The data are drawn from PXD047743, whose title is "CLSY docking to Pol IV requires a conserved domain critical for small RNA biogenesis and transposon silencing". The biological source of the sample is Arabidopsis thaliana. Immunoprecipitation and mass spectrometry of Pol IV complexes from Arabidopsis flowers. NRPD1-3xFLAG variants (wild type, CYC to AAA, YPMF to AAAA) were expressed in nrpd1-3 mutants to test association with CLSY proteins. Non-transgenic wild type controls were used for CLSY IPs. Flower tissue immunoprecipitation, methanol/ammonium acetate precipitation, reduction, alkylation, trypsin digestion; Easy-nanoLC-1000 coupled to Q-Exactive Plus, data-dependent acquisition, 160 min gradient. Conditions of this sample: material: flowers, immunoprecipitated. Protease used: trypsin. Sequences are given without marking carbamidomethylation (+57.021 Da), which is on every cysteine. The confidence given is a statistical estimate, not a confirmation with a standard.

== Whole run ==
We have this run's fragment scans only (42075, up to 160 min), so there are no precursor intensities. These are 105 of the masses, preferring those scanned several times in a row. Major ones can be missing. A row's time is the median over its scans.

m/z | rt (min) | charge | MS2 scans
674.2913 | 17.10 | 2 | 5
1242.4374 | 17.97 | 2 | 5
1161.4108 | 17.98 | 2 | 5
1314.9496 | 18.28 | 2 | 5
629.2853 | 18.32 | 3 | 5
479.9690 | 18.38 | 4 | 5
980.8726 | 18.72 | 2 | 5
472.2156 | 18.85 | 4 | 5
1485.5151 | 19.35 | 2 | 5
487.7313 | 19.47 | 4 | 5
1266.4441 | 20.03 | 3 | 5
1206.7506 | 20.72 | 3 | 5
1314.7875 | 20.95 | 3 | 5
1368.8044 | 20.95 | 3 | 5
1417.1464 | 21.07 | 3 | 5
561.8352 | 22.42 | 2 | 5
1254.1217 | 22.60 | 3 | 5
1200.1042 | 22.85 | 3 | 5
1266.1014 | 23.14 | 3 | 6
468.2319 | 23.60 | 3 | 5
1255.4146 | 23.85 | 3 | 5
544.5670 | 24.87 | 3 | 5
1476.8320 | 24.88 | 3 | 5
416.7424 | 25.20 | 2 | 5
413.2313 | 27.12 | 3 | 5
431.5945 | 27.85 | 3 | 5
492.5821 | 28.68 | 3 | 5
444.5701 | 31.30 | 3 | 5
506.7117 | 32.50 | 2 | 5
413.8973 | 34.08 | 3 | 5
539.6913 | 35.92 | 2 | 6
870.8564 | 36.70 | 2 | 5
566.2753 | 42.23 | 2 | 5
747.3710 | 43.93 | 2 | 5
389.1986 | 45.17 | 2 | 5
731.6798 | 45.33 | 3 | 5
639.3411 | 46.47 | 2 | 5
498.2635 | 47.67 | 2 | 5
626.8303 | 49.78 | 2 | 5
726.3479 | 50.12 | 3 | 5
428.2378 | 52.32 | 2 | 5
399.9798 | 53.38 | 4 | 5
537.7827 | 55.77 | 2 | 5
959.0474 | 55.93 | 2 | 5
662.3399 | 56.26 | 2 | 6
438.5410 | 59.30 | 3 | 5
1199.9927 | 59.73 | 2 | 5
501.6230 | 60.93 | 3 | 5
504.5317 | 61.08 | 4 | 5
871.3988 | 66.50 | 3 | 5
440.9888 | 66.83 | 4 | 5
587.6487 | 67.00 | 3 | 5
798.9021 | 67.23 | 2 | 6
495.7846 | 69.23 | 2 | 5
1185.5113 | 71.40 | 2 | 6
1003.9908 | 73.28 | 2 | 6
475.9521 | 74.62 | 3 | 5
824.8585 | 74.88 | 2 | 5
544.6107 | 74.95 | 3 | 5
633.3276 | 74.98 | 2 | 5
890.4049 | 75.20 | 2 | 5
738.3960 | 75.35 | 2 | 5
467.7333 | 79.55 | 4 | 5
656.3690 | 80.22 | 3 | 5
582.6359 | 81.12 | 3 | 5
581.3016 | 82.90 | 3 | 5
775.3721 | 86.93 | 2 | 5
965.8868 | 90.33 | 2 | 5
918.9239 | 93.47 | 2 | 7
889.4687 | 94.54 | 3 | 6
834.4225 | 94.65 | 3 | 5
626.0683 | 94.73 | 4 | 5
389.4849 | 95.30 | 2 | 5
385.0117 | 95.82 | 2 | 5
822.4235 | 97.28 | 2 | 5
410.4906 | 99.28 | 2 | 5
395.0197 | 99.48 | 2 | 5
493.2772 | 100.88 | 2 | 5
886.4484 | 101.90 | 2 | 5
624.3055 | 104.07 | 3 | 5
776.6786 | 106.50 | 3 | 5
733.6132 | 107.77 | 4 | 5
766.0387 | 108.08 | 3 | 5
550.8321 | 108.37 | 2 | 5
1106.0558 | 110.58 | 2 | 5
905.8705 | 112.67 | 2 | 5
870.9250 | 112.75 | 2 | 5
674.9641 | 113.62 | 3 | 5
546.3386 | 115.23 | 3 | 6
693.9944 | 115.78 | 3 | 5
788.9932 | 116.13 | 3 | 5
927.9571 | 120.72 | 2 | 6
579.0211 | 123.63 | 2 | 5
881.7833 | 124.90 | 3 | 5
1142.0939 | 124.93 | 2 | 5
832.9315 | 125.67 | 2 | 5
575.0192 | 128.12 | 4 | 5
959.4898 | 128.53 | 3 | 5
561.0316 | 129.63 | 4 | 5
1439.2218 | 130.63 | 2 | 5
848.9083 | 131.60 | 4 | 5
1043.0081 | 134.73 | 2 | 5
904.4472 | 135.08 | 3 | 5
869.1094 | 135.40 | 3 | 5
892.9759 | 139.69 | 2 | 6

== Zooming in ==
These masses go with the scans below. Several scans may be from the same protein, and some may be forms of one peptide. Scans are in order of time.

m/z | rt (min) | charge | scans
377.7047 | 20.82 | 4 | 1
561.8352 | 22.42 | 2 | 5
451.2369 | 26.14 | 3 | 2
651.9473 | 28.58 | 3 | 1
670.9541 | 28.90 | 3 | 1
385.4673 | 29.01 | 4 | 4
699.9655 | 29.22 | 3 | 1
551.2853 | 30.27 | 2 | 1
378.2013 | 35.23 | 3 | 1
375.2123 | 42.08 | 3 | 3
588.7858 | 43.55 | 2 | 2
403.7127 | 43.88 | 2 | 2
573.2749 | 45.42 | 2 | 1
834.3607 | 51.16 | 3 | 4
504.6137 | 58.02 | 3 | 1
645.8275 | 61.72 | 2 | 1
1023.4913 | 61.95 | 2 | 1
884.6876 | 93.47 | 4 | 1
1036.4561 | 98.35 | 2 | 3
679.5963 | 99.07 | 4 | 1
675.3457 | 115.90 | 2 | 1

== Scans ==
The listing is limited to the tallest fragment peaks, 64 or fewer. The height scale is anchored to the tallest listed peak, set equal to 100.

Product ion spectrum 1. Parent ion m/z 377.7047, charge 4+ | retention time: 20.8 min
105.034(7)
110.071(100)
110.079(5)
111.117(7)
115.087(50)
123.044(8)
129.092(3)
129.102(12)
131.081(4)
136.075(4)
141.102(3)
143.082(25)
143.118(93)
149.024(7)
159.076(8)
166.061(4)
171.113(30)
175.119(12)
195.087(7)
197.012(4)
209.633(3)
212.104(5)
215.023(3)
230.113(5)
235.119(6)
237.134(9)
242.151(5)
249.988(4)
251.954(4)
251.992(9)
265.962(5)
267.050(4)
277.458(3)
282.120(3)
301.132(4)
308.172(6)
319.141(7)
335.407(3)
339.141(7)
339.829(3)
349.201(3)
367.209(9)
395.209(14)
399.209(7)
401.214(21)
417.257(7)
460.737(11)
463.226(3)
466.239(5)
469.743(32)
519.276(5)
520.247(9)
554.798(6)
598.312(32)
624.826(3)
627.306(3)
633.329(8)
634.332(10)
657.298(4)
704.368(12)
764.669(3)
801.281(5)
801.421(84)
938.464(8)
Fragment ions: 175.119 y1, 417.257 y4, 633.329 y6, 704.368 y7, 801.421 y8, 401.214 y8++, 469.743 y9++, 519.276 y10++, 554.798 y11++, 598.312 y12++, 399.209 y12+++, 171.113 b2, 242.151 b3, 460.737 y9-H2O++, 624.826 y13-H2O++, 143.118 a2, 115.087 int. AA-CO, 131.081 int. AS-CO, 143.082 int. AA, 159.076 int. AS, 212.104 int. AAS-H2O, 230.113 int. AAS, 235.119 int. HP, 237.134 int. VH, 308.172 int. AVH, 110.071 immonium H
Proposed peptide: AVAASAVHPASEGGKR (prob. 99%)

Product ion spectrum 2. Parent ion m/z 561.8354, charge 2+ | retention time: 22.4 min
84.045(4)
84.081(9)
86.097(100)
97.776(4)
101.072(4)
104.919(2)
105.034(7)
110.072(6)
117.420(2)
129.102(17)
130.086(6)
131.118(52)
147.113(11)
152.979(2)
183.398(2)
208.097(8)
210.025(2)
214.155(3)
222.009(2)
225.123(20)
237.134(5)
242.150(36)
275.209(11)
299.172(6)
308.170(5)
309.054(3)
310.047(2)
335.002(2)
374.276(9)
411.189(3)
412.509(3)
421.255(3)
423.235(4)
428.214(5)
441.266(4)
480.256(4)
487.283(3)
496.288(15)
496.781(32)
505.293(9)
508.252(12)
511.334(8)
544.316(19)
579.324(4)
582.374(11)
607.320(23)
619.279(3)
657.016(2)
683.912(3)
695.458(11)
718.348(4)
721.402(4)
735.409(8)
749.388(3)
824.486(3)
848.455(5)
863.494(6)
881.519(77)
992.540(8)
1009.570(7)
Fragment ions: 147.113 y1, 275.209 y2, 374.276 y3, 511.334 y4, 582.374 y5, 695.458 y6, 824.486 y7, 881.519 y8, 441.266 y8++, 1009.570 y9, 505.293 y9++, 242.150 b2, 299.172 b3, 428.214 b4, 749.388 b7, 848.455 b8, 129.102 y1-H2O, 130.086 y1-NH3, 863.494 y8-H2O, 992.540 y9-NH3, 496.288 y9-H2O++, 496.781 y9-NH3++, 225.123 b2-NH3, 411.189 b4-NH3, 214.155 a2, 721.402 a7, 237.134 int. HV, 308.170 int. AHV, 421.255 int. IAHV, 84.045 immonium E-H2O, 84.081 immonium K-NH3, 86.097 immonium L/I, 101.072 immonium Q, 110.072 immonium H
Proposed peptide: LQGEIAHVKK (prob. 99%)

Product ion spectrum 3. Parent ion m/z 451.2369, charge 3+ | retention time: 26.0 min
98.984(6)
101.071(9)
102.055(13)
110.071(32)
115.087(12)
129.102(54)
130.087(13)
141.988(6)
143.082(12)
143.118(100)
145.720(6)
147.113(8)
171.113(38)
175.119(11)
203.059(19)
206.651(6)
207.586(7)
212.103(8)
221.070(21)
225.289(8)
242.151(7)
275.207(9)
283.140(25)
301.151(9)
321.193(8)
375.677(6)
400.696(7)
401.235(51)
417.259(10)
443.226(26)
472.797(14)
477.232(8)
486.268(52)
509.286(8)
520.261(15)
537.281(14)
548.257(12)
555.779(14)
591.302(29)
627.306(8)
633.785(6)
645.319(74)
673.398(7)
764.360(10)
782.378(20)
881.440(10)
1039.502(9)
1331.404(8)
Relative to scan 1, the neutral mass is about 156.10 Da lighter. Recurring here: that scan's b2 and b3. Moved by the same mass, divided by the ion's charge: that scan's y6 to 477.232 (y5 here), y7 to 548.257 (y6 here), y8 to 645.319 (y7 here), y12++ to 520.261 (y11++ here).
Fragment ions: 147.113 y1, 477.232 y5, 548.257 y6, 645.319 y7, 782.378 y8, 881.440 y9, 1039.502 y11, 520.261 y11++, 555.779 y12++, 591.302 y13++, 171.113 b2, 242.151 b3, 129.102 y1-H2O, 130.087 y1-NH3, 627.306 y7-H2O, 764.360 y8-H2O, 537.281 b12-H2O++, 143.118 a2, 115.087 int. AA-CO, 143.082 int. AA, 301.151 int. AASA, 102.055 immonium E, 110.071 immonium H
Proposed peptide: AVAASAVHPASEGGK (prob. 99%)

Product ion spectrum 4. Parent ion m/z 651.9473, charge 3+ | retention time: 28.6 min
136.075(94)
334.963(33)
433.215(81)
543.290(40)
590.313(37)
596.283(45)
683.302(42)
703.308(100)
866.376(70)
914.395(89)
Fragment ions: 433.215 y5, 596.283 y6, 683.302 y7, 914.395 y10, 703.308 b9, 866.376 b10, 136.075 immonium Y
Proposed peptide: GRGSSSGGGYSSGSSSYGSGGR (prob. 90%)

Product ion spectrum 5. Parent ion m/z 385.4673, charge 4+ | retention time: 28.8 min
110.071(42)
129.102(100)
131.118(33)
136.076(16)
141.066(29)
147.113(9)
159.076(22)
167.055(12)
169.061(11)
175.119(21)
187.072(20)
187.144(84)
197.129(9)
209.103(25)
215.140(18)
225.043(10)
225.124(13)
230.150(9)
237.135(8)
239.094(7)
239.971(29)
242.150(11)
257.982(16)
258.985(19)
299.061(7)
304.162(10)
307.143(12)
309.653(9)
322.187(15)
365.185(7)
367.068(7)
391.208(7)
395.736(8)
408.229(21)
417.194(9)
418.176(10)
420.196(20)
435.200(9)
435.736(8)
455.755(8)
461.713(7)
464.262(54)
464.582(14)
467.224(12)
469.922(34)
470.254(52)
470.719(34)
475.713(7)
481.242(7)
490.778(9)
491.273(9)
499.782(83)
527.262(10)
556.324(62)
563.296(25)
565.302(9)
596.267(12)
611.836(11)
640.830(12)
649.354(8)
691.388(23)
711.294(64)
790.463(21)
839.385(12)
Compared with scan 2, this peptide measures about 416.18 Da heavier. The peaks in common include scan 2's b2 and y1. Shifted by that mass, divided by the ion's charge: that scan's y2 to 691.388 (y5 here), y3 to 790.463 (y6 here), y8++ to 649.354 (y11++ here).
Fragment ions: 147.113 y1, 307.143 y2, 435.200 y3, 563.296 y4, 691.388 y5, 790.463 y6, 395.736 y6++, 464.262 y7++, 499.782 y8++, 556.324 y9++, 649.354 y11++, 242.150 b2, 129.102 y1-H2O, 417.194 y3-H2O, 418.176 y3-NH3, 455.755 y7-NH3++, 491.273 y8-NH3++, 611.836 y10-H2O++, 225.124 b2-NH3, 322.187 int. IAH, 110.071 immonium H
Proposed peptide: LQGEIAHVKKQCK (prob. 99%)

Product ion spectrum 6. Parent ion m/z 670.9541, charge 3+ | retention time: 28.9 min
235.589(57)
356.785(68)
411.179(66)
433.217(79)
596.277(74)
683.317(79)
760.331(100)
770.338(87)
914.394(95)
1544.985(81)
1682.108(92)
Compared with scan 4, this peptide measures about 57.02 Da heavier. The peaks in common include scan 4's y5, y6, y7 and y10. Moved by the same mass: scan 4's b9 to 760.331 (b10 here).
Fragment ions: 433.217 y5, 596.277 y6, 683.317 y7, 770.338 y8, 914.394 y10, 760.331 b10
Proposed peptide: GGRGSSSGGGYSSGSSSYGSGGR (prob. 90%)

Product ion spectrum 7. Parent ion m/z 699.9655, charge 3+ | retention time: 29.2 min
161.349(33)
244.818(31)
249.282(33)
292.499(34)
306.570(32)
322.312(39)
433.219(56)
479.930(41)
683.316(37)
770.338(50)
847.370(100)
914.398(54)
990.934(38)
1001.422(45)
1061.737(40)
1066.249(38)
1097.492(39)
Compared with scan 6, this peptide measures about 87.03 Da heavier. The peaks in common include scan 6's y5, y7, y8 and y10. Moved by the same mass: scan 6's b10 to 847.370 (b11 here).
Fragment ions: 433.219 y5, 683.316 y7, 770.338 y8, 914.398 y10, 1001.422 y11, 847.370 b11
Proposed peptide: SGGRGSSSGGGYSSGSSSYGSGGR (prob. 90%)

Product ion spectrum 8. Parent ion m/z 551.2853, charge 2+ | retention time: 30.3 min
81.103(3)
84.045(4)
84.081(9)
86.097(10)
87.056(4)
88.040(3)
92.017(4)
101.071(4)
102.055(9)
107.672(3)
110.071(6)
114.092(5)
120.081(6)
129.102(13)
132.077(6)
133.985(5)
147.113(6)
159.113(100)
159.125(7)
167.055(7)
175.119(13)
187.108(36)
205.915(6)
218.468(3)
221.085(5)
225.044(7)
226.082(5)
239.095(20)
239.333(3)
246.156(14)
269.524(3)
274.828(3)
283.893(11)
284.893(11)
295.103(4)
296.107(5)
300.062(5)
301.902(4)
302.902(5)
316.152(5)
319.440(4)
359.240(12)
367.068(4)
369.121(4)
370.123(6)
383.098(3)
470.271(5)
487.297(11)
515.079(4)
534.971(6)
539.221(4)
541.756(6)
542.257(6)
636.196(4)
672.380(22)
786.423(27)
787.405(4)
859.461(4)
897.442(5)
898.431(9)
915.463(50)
Fragment ions: 175.119 y1, 246.156 y2, 359.240 y3, 487.297 y4, 672.380 y6, 786.423 y7, 915.463 y8, 187.108 b2, 316.152 b3, 470.271 y4-NH3, 897.442 y8-H2O, 898.431 y8-NH3, 159.113 a2, 84.045 immonium E-H2O, 86.097 immonium L/I, 87.056 immonium N, 101.071 immonium Q, 102.055 immonium E
Proposed peptide: SVENGQQIAR (prob. 99%)

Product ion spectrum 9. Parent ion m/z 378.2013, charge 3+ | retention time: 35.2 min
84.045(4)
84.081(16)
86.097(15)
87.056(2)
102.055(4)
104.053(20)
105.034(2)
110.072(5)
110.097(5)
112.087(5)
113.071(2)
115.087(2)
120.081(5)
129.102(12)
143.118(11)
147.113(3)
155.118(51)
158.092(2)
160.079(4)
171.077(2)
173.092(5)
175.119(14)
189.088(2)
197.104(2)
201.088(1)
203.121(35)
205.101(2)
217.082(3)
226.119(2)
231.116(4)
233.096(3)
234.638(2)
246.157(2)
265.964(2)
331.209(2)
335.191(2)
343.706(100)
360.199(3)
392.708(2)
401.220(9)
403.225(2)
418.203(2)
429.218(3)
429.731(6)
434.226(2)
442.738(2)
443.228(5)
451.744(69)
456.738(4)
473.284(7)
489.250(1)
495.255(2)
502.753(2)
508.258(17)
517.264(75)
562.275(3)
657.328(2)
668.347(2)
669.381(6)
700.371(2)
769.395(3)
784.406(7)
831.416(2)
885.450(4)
Fragment ions: 175.119 y1, 246.157 y2, 360.199 y3, 473.284 y4, 343.706 y6++, 401.220 y7++, 451.744 y8++, 517.264 y9++, 231.116 b2, 158.092 y1-NH3, 669.381 y6-NH3, 335.191 y6-NH3++, 784.406 y7-NH3, 392.708 y7-NH3++, 885.450 y8-NH3, 442.738 y8-H2O++, 443.228 y8-NH3++, 508.258 y9-H2O++, 203.121 a2, 189.088 int. TD-CO, 205.101 int. MT-CO, 217.082 int. TD, 233.096 int. MT, 86.097 immonium L/I, 87.056 immonium N, 104.053 immonium M, 112.087 immonium R-NH3
Proposed peptide: VMTDGRLNAR (prob. 99%)

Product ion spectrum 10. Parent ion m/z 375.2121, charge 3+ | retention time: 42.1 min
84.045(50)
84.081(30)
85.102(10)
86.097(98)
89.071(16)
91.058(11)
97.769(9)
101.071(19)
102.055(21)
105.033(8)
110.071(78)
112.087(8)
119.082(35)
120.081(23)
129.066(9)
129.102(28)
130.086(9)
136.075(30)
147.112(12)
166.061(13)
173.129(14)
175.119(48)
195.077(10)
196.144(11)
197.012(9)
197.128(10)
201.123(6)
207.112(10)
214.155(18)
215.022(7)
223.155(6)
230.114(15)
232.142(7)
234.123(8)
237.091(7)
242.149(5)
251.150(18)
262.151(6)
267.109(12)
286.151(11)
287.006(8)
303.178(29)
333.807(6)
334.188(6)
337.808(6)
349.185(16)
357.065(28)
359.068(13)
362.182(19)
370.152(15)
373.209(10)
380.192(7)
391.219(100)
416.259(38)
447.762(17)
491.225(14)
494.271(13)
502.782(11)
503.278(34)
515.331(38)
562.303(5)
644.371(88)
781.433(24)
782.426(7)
Fragment ions: 175.119 y1, 303.178 y2, 416.259 y3, 515.331 y4, 644.371 y5, 781.433 y6, 391.219 y6++, 447.762 y7++, 230.114 b2, 286.151 y2-NH3, 502.782 y8-H2O++, 503.278 y8-NH3++, 214.155 int. QI-CO, 223.155 int. IH-CO, 242.149 int. QI, 251.150 int. IH, 267.109 int. HE, 362.182 int. IHE-H2O, 380.192 int. IHE, 84.045 immonium E-H2O, 86.097 immonium L/I, 101.071 immonium Q, 102.055 immonium E, 110.071 immonium H, 112.087 immonium R-NH3
Proposed peptide: TQIHEVLQR (prob. 99%)

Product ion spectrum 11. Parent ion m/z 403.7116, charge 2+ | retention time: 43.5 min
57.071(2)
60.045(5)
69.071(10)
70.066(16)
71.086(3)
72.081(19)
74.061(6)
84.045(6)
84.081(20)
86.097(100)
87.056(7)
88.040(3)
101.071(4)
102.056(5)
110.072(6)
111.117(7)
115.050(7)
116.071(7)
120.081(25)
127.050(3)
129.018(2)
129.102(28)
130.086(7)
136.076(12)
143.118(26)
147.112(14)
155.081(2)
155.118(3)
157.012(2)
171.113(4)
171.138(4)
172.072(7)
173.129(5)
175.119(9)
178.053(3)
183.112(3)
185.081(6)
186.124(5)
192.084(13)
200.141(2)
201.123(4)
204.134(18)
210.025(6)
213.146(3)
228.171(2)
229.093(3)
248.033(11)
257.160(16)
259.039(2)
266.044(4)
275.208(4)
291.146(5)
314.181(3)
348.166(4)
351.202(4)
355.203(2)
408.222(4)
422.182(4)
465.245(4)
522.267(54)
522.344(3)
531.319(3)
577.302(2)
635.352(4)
Fragment ions: 147.112 y1, 204.134 y2, 351.202 y3, 408.222 y4, 465.245 y5, 522.267 y6, 635.352 y7, 115.050 b2, 172.072 b3, 129.102 y1-H2O, 130.086 y1-NH3, 186.124 y2-H2O, 87.056 a2, 143.118 int. GI-CO, 171.113 int. GI, 84.081 immonium K-NH3, 86.097 immonium L/I, 120.081 immonium F
Proposed peptide: GGGIGGGFGK (prob. 99%)

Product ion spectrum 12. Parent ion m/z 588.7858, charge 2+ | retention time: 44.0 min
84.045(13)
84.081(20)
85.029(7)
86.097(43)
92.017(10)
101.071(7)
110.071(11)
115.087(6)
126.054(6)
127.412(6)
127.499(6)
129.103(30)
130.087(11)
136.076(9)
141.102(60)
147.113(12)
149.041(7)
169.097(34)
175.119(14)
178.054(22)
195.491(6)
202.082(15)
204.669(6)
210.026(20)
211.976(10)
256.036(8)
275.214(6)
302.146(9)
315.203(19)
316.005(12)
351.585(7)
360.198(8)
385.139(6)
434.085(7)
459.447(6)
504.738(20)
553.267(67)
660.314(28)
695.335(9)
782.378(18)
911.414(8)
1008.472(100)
Fragment ions: 175.119 y1, 695.335 y6, 782.378 y7, 911.414 y8, 1008.472 y9, 504.738 y9++, 553.267 y10++, 169.097 b2, 141.102 a2, 202.082 int. SN, 84.045 immonium E-H2O
Proposed peptide: APPESSNTAFR (prob. 99%)

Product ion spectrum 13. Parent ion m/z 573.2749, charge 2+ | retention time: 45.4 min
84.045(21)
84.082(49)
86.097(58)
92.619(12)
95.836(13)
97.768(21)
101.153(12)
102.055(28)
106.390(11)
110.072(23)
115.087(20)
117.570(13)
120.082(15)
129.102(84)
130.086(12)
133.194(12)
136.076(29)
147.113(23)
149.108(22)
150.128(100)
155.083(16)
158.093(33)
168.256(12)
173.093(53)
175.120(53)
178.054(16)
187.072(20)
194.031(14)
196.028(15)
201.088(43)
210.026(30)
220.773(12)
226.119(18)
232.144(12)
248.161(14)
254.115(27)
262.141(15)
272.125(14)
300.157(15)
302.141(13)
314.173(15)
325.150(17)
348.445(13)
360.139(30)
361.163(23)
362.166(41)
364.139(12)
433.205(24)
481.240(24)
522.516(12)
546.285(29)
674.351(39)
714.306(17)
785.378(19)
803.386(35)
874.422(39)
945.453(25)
Fragment ions: 175.120 y1, 433.205 y3, 546.285 y4, 674.351 y5, 803.386 y6, 874.422 y7, 945.453 y8, 201.088 b2, 272.125 b3, 158.093 y1-NH3, 785.378 y6-H2O, 254.115 b3-H2O, 325.150 b4-H2O, 102.055 a1, 173.093 a2, 84.045 immonium E-H2O, 86.097 immonium L/I
Proposed peptide: EAAAEQLEER (prob. 99%)

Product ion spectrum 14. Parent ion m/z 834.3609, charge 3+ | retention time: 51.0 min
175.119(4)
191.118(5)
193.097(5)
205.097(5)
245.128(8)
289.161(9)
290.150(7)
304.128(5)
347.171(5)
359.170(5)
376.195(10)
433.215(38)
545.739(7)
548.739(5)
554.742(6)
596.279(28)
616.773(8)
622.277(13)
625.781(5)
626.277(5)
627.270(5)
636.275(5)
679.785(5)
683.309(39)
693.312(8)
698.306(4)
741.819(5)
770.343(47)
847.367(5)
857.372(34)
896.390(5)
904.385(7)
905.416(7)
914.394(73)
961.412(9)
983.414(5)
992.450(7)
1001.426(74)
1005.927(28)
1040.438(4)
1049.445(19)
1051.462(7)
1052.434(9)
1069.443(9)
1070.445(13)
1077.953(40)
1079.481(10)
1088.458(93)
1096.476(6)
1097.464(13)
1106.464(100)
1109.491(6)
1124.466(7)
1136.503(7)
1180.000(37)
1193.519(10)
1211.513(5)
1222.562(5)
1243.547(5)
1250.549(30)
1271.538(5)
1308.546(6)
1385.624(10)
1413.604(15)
Compared with scan 7, the neutral mass is about 403.19 Da heavier. The peaks in common include that scan's y5, y7, y8, y10 and y11. Moved by the same mass: that scan's b11 to 1250.549 (b16 here).
Fragment ions: 175.119 y1, 289.161 y3, 376.195 y4, 433.215 y5, 596.279 y6, 683.309 y7, 770.343 y8, 857.372 y9, 914.394 y10, 1001.426 y11, 1088.458 y12, 1308.546 y14, 1005.927 y23++, 1049.445 y24++, 1077.953 y25++, 1106.464 y26++, 1180.000 y27++, 290.150 b3, 347.171 b4, 905.416 b11, 992.450 b12, 1079.481 b13, 1136.503 b14, 1193.519 b15, 1250.549 b16, 625.781 b16++, 1413.604 b17, 359.170 y4-NH3, 896.390 y10-H2O, 983.414 y11-H2O, 1070.445 y12-H2O, 1040.438 y24-H2O++, 1069.443 y25-NH3++, 1097.464 y26-H2O++, 616.773 b16-H2O++, 698.306 b17-H2O++, 741.819 b18-H2O++, 1222.562 a16, 1385.624 a17, 205.097 int. FG, 626.277 b16++ isotope
Proposed peptide: AAFGGSGGRGSSSGGGYSSGSSSYGSGGR (prob. 99%)

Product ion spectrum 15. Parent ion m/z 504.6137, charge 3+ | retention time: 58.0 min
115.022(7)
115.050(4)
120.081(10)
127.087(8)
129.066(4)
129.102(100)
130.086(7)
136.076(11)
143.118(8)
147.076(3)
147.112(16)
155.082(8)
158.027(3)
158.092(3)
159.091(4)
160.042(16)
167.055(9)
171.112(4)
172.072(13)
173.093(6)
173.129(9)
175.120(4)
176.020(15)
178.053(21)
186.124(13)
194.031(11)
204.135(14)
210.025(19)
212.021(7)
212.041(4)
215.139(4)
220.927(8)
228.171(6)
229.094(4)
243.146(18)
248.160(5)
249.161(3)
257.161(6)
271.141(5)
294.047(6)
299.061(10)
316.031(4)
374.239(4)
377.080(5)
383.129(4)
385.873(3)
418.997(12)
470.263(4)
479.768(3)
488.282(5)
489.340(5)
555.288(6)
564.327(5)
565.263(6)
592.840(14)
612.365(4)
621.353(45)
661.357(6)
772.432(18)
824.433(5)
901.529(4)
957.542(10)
Fragment ions: 147.112 y1, 204.135 y2, 374.239 y4, 488.282 y6, 772.432 y10, 957.542 y12, 564.327 y14++, 592.840 y15++, 621.353 y16++, 115.050 b2, 172.072 b3, 271.141 b4, 555.288 b8, 129.102 y1-H2O, 130.086 y1-NH3, 186.124 y2-H2O, 243.146 a4
Proposed peptide: GGGVGGGIGKGGGIGGGIGK (prob. 99%)

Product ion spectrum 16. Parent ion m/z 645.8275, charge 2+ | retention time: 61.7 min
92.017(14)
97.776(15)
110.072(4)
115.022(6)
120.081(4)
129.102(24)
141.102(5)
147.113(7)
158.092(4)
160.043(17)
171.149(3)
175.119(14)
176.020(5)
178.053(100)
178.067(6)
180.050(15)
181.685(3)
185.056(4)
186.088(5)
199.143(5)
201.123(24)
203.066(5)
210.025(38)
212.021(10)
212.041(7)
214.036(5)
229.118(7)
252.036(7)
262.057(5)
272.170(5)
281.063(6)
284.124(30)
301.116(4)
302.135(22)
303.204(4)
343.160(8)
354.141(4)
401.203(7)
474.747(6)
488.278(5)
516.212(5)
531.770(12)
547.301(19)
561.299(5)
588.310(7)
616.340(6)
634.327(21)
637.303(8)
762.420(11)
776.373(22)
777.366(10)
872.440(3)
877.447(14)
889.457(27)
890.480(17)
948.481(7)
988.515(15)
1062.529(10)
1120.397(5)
Fragment ions: 175.119 y1, 547.301 y4, 634.327 y5, 762.420 y6, 877.447 y7, 948.481 y8, 474.747 y8++, 1062.529 y9, 531.770 y9++, 588.310 y10++, 229.118 b2, 343.160 b3, 158.092 y1-NH3, 201.123 a2, 637.303 precursor-NH3++, 301.116 int. NAD, 120.081 immonium F
Proposed peptide: DLNADKSPFQR (prob. 99%)

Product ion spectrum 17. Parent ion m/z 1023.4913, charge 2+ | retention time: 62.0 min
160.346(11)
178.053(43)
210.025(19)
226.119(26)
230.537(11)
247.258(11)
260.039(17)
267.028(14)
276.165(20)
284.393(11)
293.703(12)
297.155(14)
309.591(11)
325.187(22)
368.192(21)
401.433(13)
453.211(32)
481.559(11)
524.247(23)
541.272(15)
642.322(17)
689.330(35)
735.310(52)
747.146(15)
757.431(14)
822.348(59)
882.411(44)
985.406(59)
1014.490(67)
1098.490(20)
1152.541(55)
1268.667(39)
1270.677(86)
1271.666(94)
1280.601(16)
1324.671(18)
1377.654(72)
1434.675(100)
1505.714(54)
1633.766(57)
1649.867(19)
Fragment ions: 882.411 y10, 1152.541 y14, 1280.601 y16, 1377.654 y17, 689.330 y17++, 1434.675 y18, 1505.714 y19, 1633.766 y21, 541.272 b7, 453.211 b6-NH3, 524.247 b7-NH3, 1014.490 precursor-H2O++, 226.119 int. AGP, 297.155 int. AAGP
Proposed peptide: QAGGVGAAGPGAGGGVGGGGAYSSAR (prob. 90%)

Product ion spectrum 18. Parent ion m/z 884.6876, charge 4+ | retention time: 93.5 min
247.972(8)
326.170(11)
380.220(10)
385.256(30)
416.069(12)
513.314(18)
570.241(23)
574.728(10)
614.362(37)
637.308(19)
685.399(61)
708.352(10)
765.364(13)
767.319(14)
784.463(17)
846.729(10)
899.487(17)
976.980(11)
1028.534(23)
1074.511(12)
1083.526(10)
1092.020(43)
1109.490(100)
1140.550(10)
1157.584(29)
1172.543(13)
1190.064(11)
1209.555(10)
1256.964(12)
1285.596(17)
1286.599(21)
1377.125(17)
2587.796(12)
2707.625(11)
Fragment ions: 385.256 y3, 513.314 y4, 614.362 y5, 685.399 y6, 784.463 y7, 899.487 y8, 1028.534 y9, 1157.584 y10, 765.364 b7, 1209.555 b11, 976.980 b18++, 1092.020 b20++, 1140.550 b21++, 1190.064 b22++, 1083.526 b30+++, 326.170 int. EPV, 570.241 int. PVEED
Proposed peptide: TSKPYSTVDETATNKESITEPVEEDVATQPIR (prob. 90%)

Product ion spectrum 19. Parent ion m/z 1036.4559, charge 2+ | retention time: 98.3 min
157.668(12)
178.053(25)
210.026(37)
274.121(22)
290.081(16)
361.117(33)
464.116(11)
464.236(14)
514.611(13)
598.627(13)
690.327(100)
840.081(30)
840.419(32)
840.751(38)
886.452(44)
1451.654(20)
Fragment ions: 464.236 y4, 690.327 y6, 886.452 y8, 1451.654 y13, 274.121 b2, 290.081 int. CE, 361.117 int. CEA
Proposed peptide: ICEAFGANCYPVPEDTTK (prob. 90%)

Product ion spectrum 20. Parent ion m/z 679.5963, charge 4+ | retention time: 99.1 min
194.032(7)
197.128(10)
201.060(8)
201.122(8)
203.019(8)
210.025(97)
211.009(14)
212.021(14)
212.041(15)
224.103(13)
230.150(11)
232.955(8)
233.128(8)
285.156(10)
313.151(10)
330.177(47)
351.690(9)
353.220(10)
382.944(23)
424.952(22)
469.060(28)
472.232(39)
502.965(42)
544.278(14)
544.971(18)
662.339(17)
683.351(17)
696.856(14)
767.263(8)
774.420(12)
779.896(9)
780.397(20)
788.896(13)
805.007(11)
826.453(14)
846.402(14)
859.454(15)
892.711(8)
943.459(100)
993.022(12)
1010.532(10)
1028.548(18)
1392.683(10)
Fragment ions: 683.351 y5, 846.402 y6, 943.459 y7, 472.232 y7++, 662.339 y11++, 230.150 b2, 1392.683 b12, 696.856 b12++, 788.896 b14++, 779.896 b14-H2O++, 780.397 b14-NH3++
Proposed peptide: TKVDEKVDYSNLPSPVPYEELHR (prob. 90%)

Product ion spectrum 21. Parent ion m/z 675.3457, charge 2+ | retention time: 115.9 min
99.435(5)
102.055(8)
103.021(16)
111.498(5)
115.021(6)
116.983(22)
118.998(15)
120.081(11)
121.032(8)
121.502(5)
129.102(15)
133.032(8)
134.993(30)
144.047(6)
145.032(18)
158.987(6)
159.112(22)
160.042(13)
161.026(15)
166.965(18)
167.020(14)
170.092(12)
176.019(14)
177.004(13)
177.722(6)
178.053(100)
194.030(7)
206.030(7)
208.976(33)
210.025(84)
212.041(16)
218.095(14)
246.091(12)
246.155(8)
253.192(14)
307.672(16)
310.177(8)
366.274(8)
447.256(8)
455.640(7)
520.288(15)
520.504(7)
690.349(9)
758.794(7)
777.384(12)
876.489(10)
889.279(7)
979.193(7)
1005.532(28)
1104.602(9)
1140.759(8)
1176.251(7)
Fragment ions: 520.288 y4, 876.489 y8, 1005.532 y9, 1104.602 y10, 246.091 b2, 218.095 a2, 102.055 immonium E, 120.081 immonium F
Proposed peptide: NMVESLGVPTFR (prob. 70%)

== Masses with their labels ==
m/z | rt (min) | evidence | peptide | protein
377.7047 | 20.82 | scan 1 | AVAASAVHPASEGGKR | EMB3003
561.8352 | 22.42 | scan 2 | LQGEIAHVKK | KRT2 of Homo sapiens (or a close relative), a contaminant
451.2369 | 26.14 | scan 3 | AVAASAVHPASEGGK | EMB3003
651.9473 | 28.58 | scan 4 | GRGSSSGGGYSSGSSSYGSGGR | KRT2 of Homo sapiens (or a close relative), a contaminant
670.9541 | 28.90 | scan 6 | GGRGSSSGGGYSSGSSSYGSGGR | KRT2 of Homo sapiens (or a close relative), a contaminant
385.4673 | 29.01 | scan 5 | LQGEIAHVKKQCK | KRT2 of Homo sapiens (or a close relative), a contaminant
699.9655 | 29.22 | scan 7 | SGGRGSSSGGGYSSGSSSYGSGGR | KRT2 of Homo sapiens (or a close relative), a contaminant
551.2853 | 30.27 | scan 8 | SVENGQQIAR | Endoglucanase (A0A7G2DYX9)
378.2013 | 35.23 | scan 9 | VMTDGRLNAR | TOM40-1
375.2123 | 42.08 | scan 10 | TQIHEVLQR | VHA-a1
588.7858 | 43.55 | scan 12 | APPESSNTAFR | DER1
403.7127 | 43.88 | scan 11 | GGGIGGGFGK | KRATOS
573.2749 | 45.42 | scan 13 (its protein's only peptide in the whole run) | EAAAEQLEER | At1g12760 (or a close relative) (rests on one peptide)
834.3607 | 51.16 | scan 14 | AAFGGSGGRGSSSGGGYSSGSSSYGSGGR | KRT2 of Homo sapiens (or a close relative), a contaminant
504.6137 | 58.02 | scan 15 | GGGVGGGIGKGGGIGGGIGK | KRATOS
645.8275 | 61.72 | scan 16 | DLNADKSPFQR | VHA-a1
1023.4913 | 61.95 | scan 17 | QAGGVGAAGPGAGGGVGGGGAYSSAR | DER1
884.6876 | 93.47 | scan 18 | TSKPYSTVDETATNKESITEPVEEDVATQPIR | FAX1
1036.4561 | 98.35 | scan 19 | ICEAFGANCYPVPEDTTK | VHA-a1
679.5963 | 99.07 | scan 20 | TKVDEKVDYSNLPSPVPYEELHR | TOM40-1
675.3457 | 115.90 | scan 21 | NMVESLGVPTFR (uncertain) | EMB3003, if the peptide is right

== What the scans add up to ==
- Scans 1 and 3: 2 peptides of Dihydrolipoyllysine-residue acetyltransferase component 5 of pyruvate dehydrogenase complex, chloroplastic (EMB3003, Q9C8P0). These scans cover residues 167-182 of its 465 residues. Scan 21 may belong here too.
- Scans 2, 4, 5, 6, 7 and 14: 6 peptides of Keratin, type II cytoskeletal 2 epidermal (KRT2, P35908, Homo sapiens), a common contaminant. These scans cover residues 406-418 and 516-544 of its 639 residues.
- Scans 9 and 20: 2 peptides of Mitochondrial import receptor subunit TOM40-1 (TOM40-1, Q9LHE5). These scans cover residues 17-39 and 111-120 of its 309 residues.
- Scans 10, 16 and 19: 3 peptides of V-type proton ATPase subunit a1 (VHA-a1, Q8RWZ7). These scans cover residues 48-58, 258-275 and 353-361 of its 817 residues.
- Scans 11 and 15: 2 peptides of Transmembrane protein (KRATOS, Q9LW52). These scans cover residues 137-156 and 361-370 of its 452 residues.
- Scans 12 and 17: 2 peptides of Derlin-1 (DER1, Q8VZU9). These scans cover residues 222-258 of its 266 residues.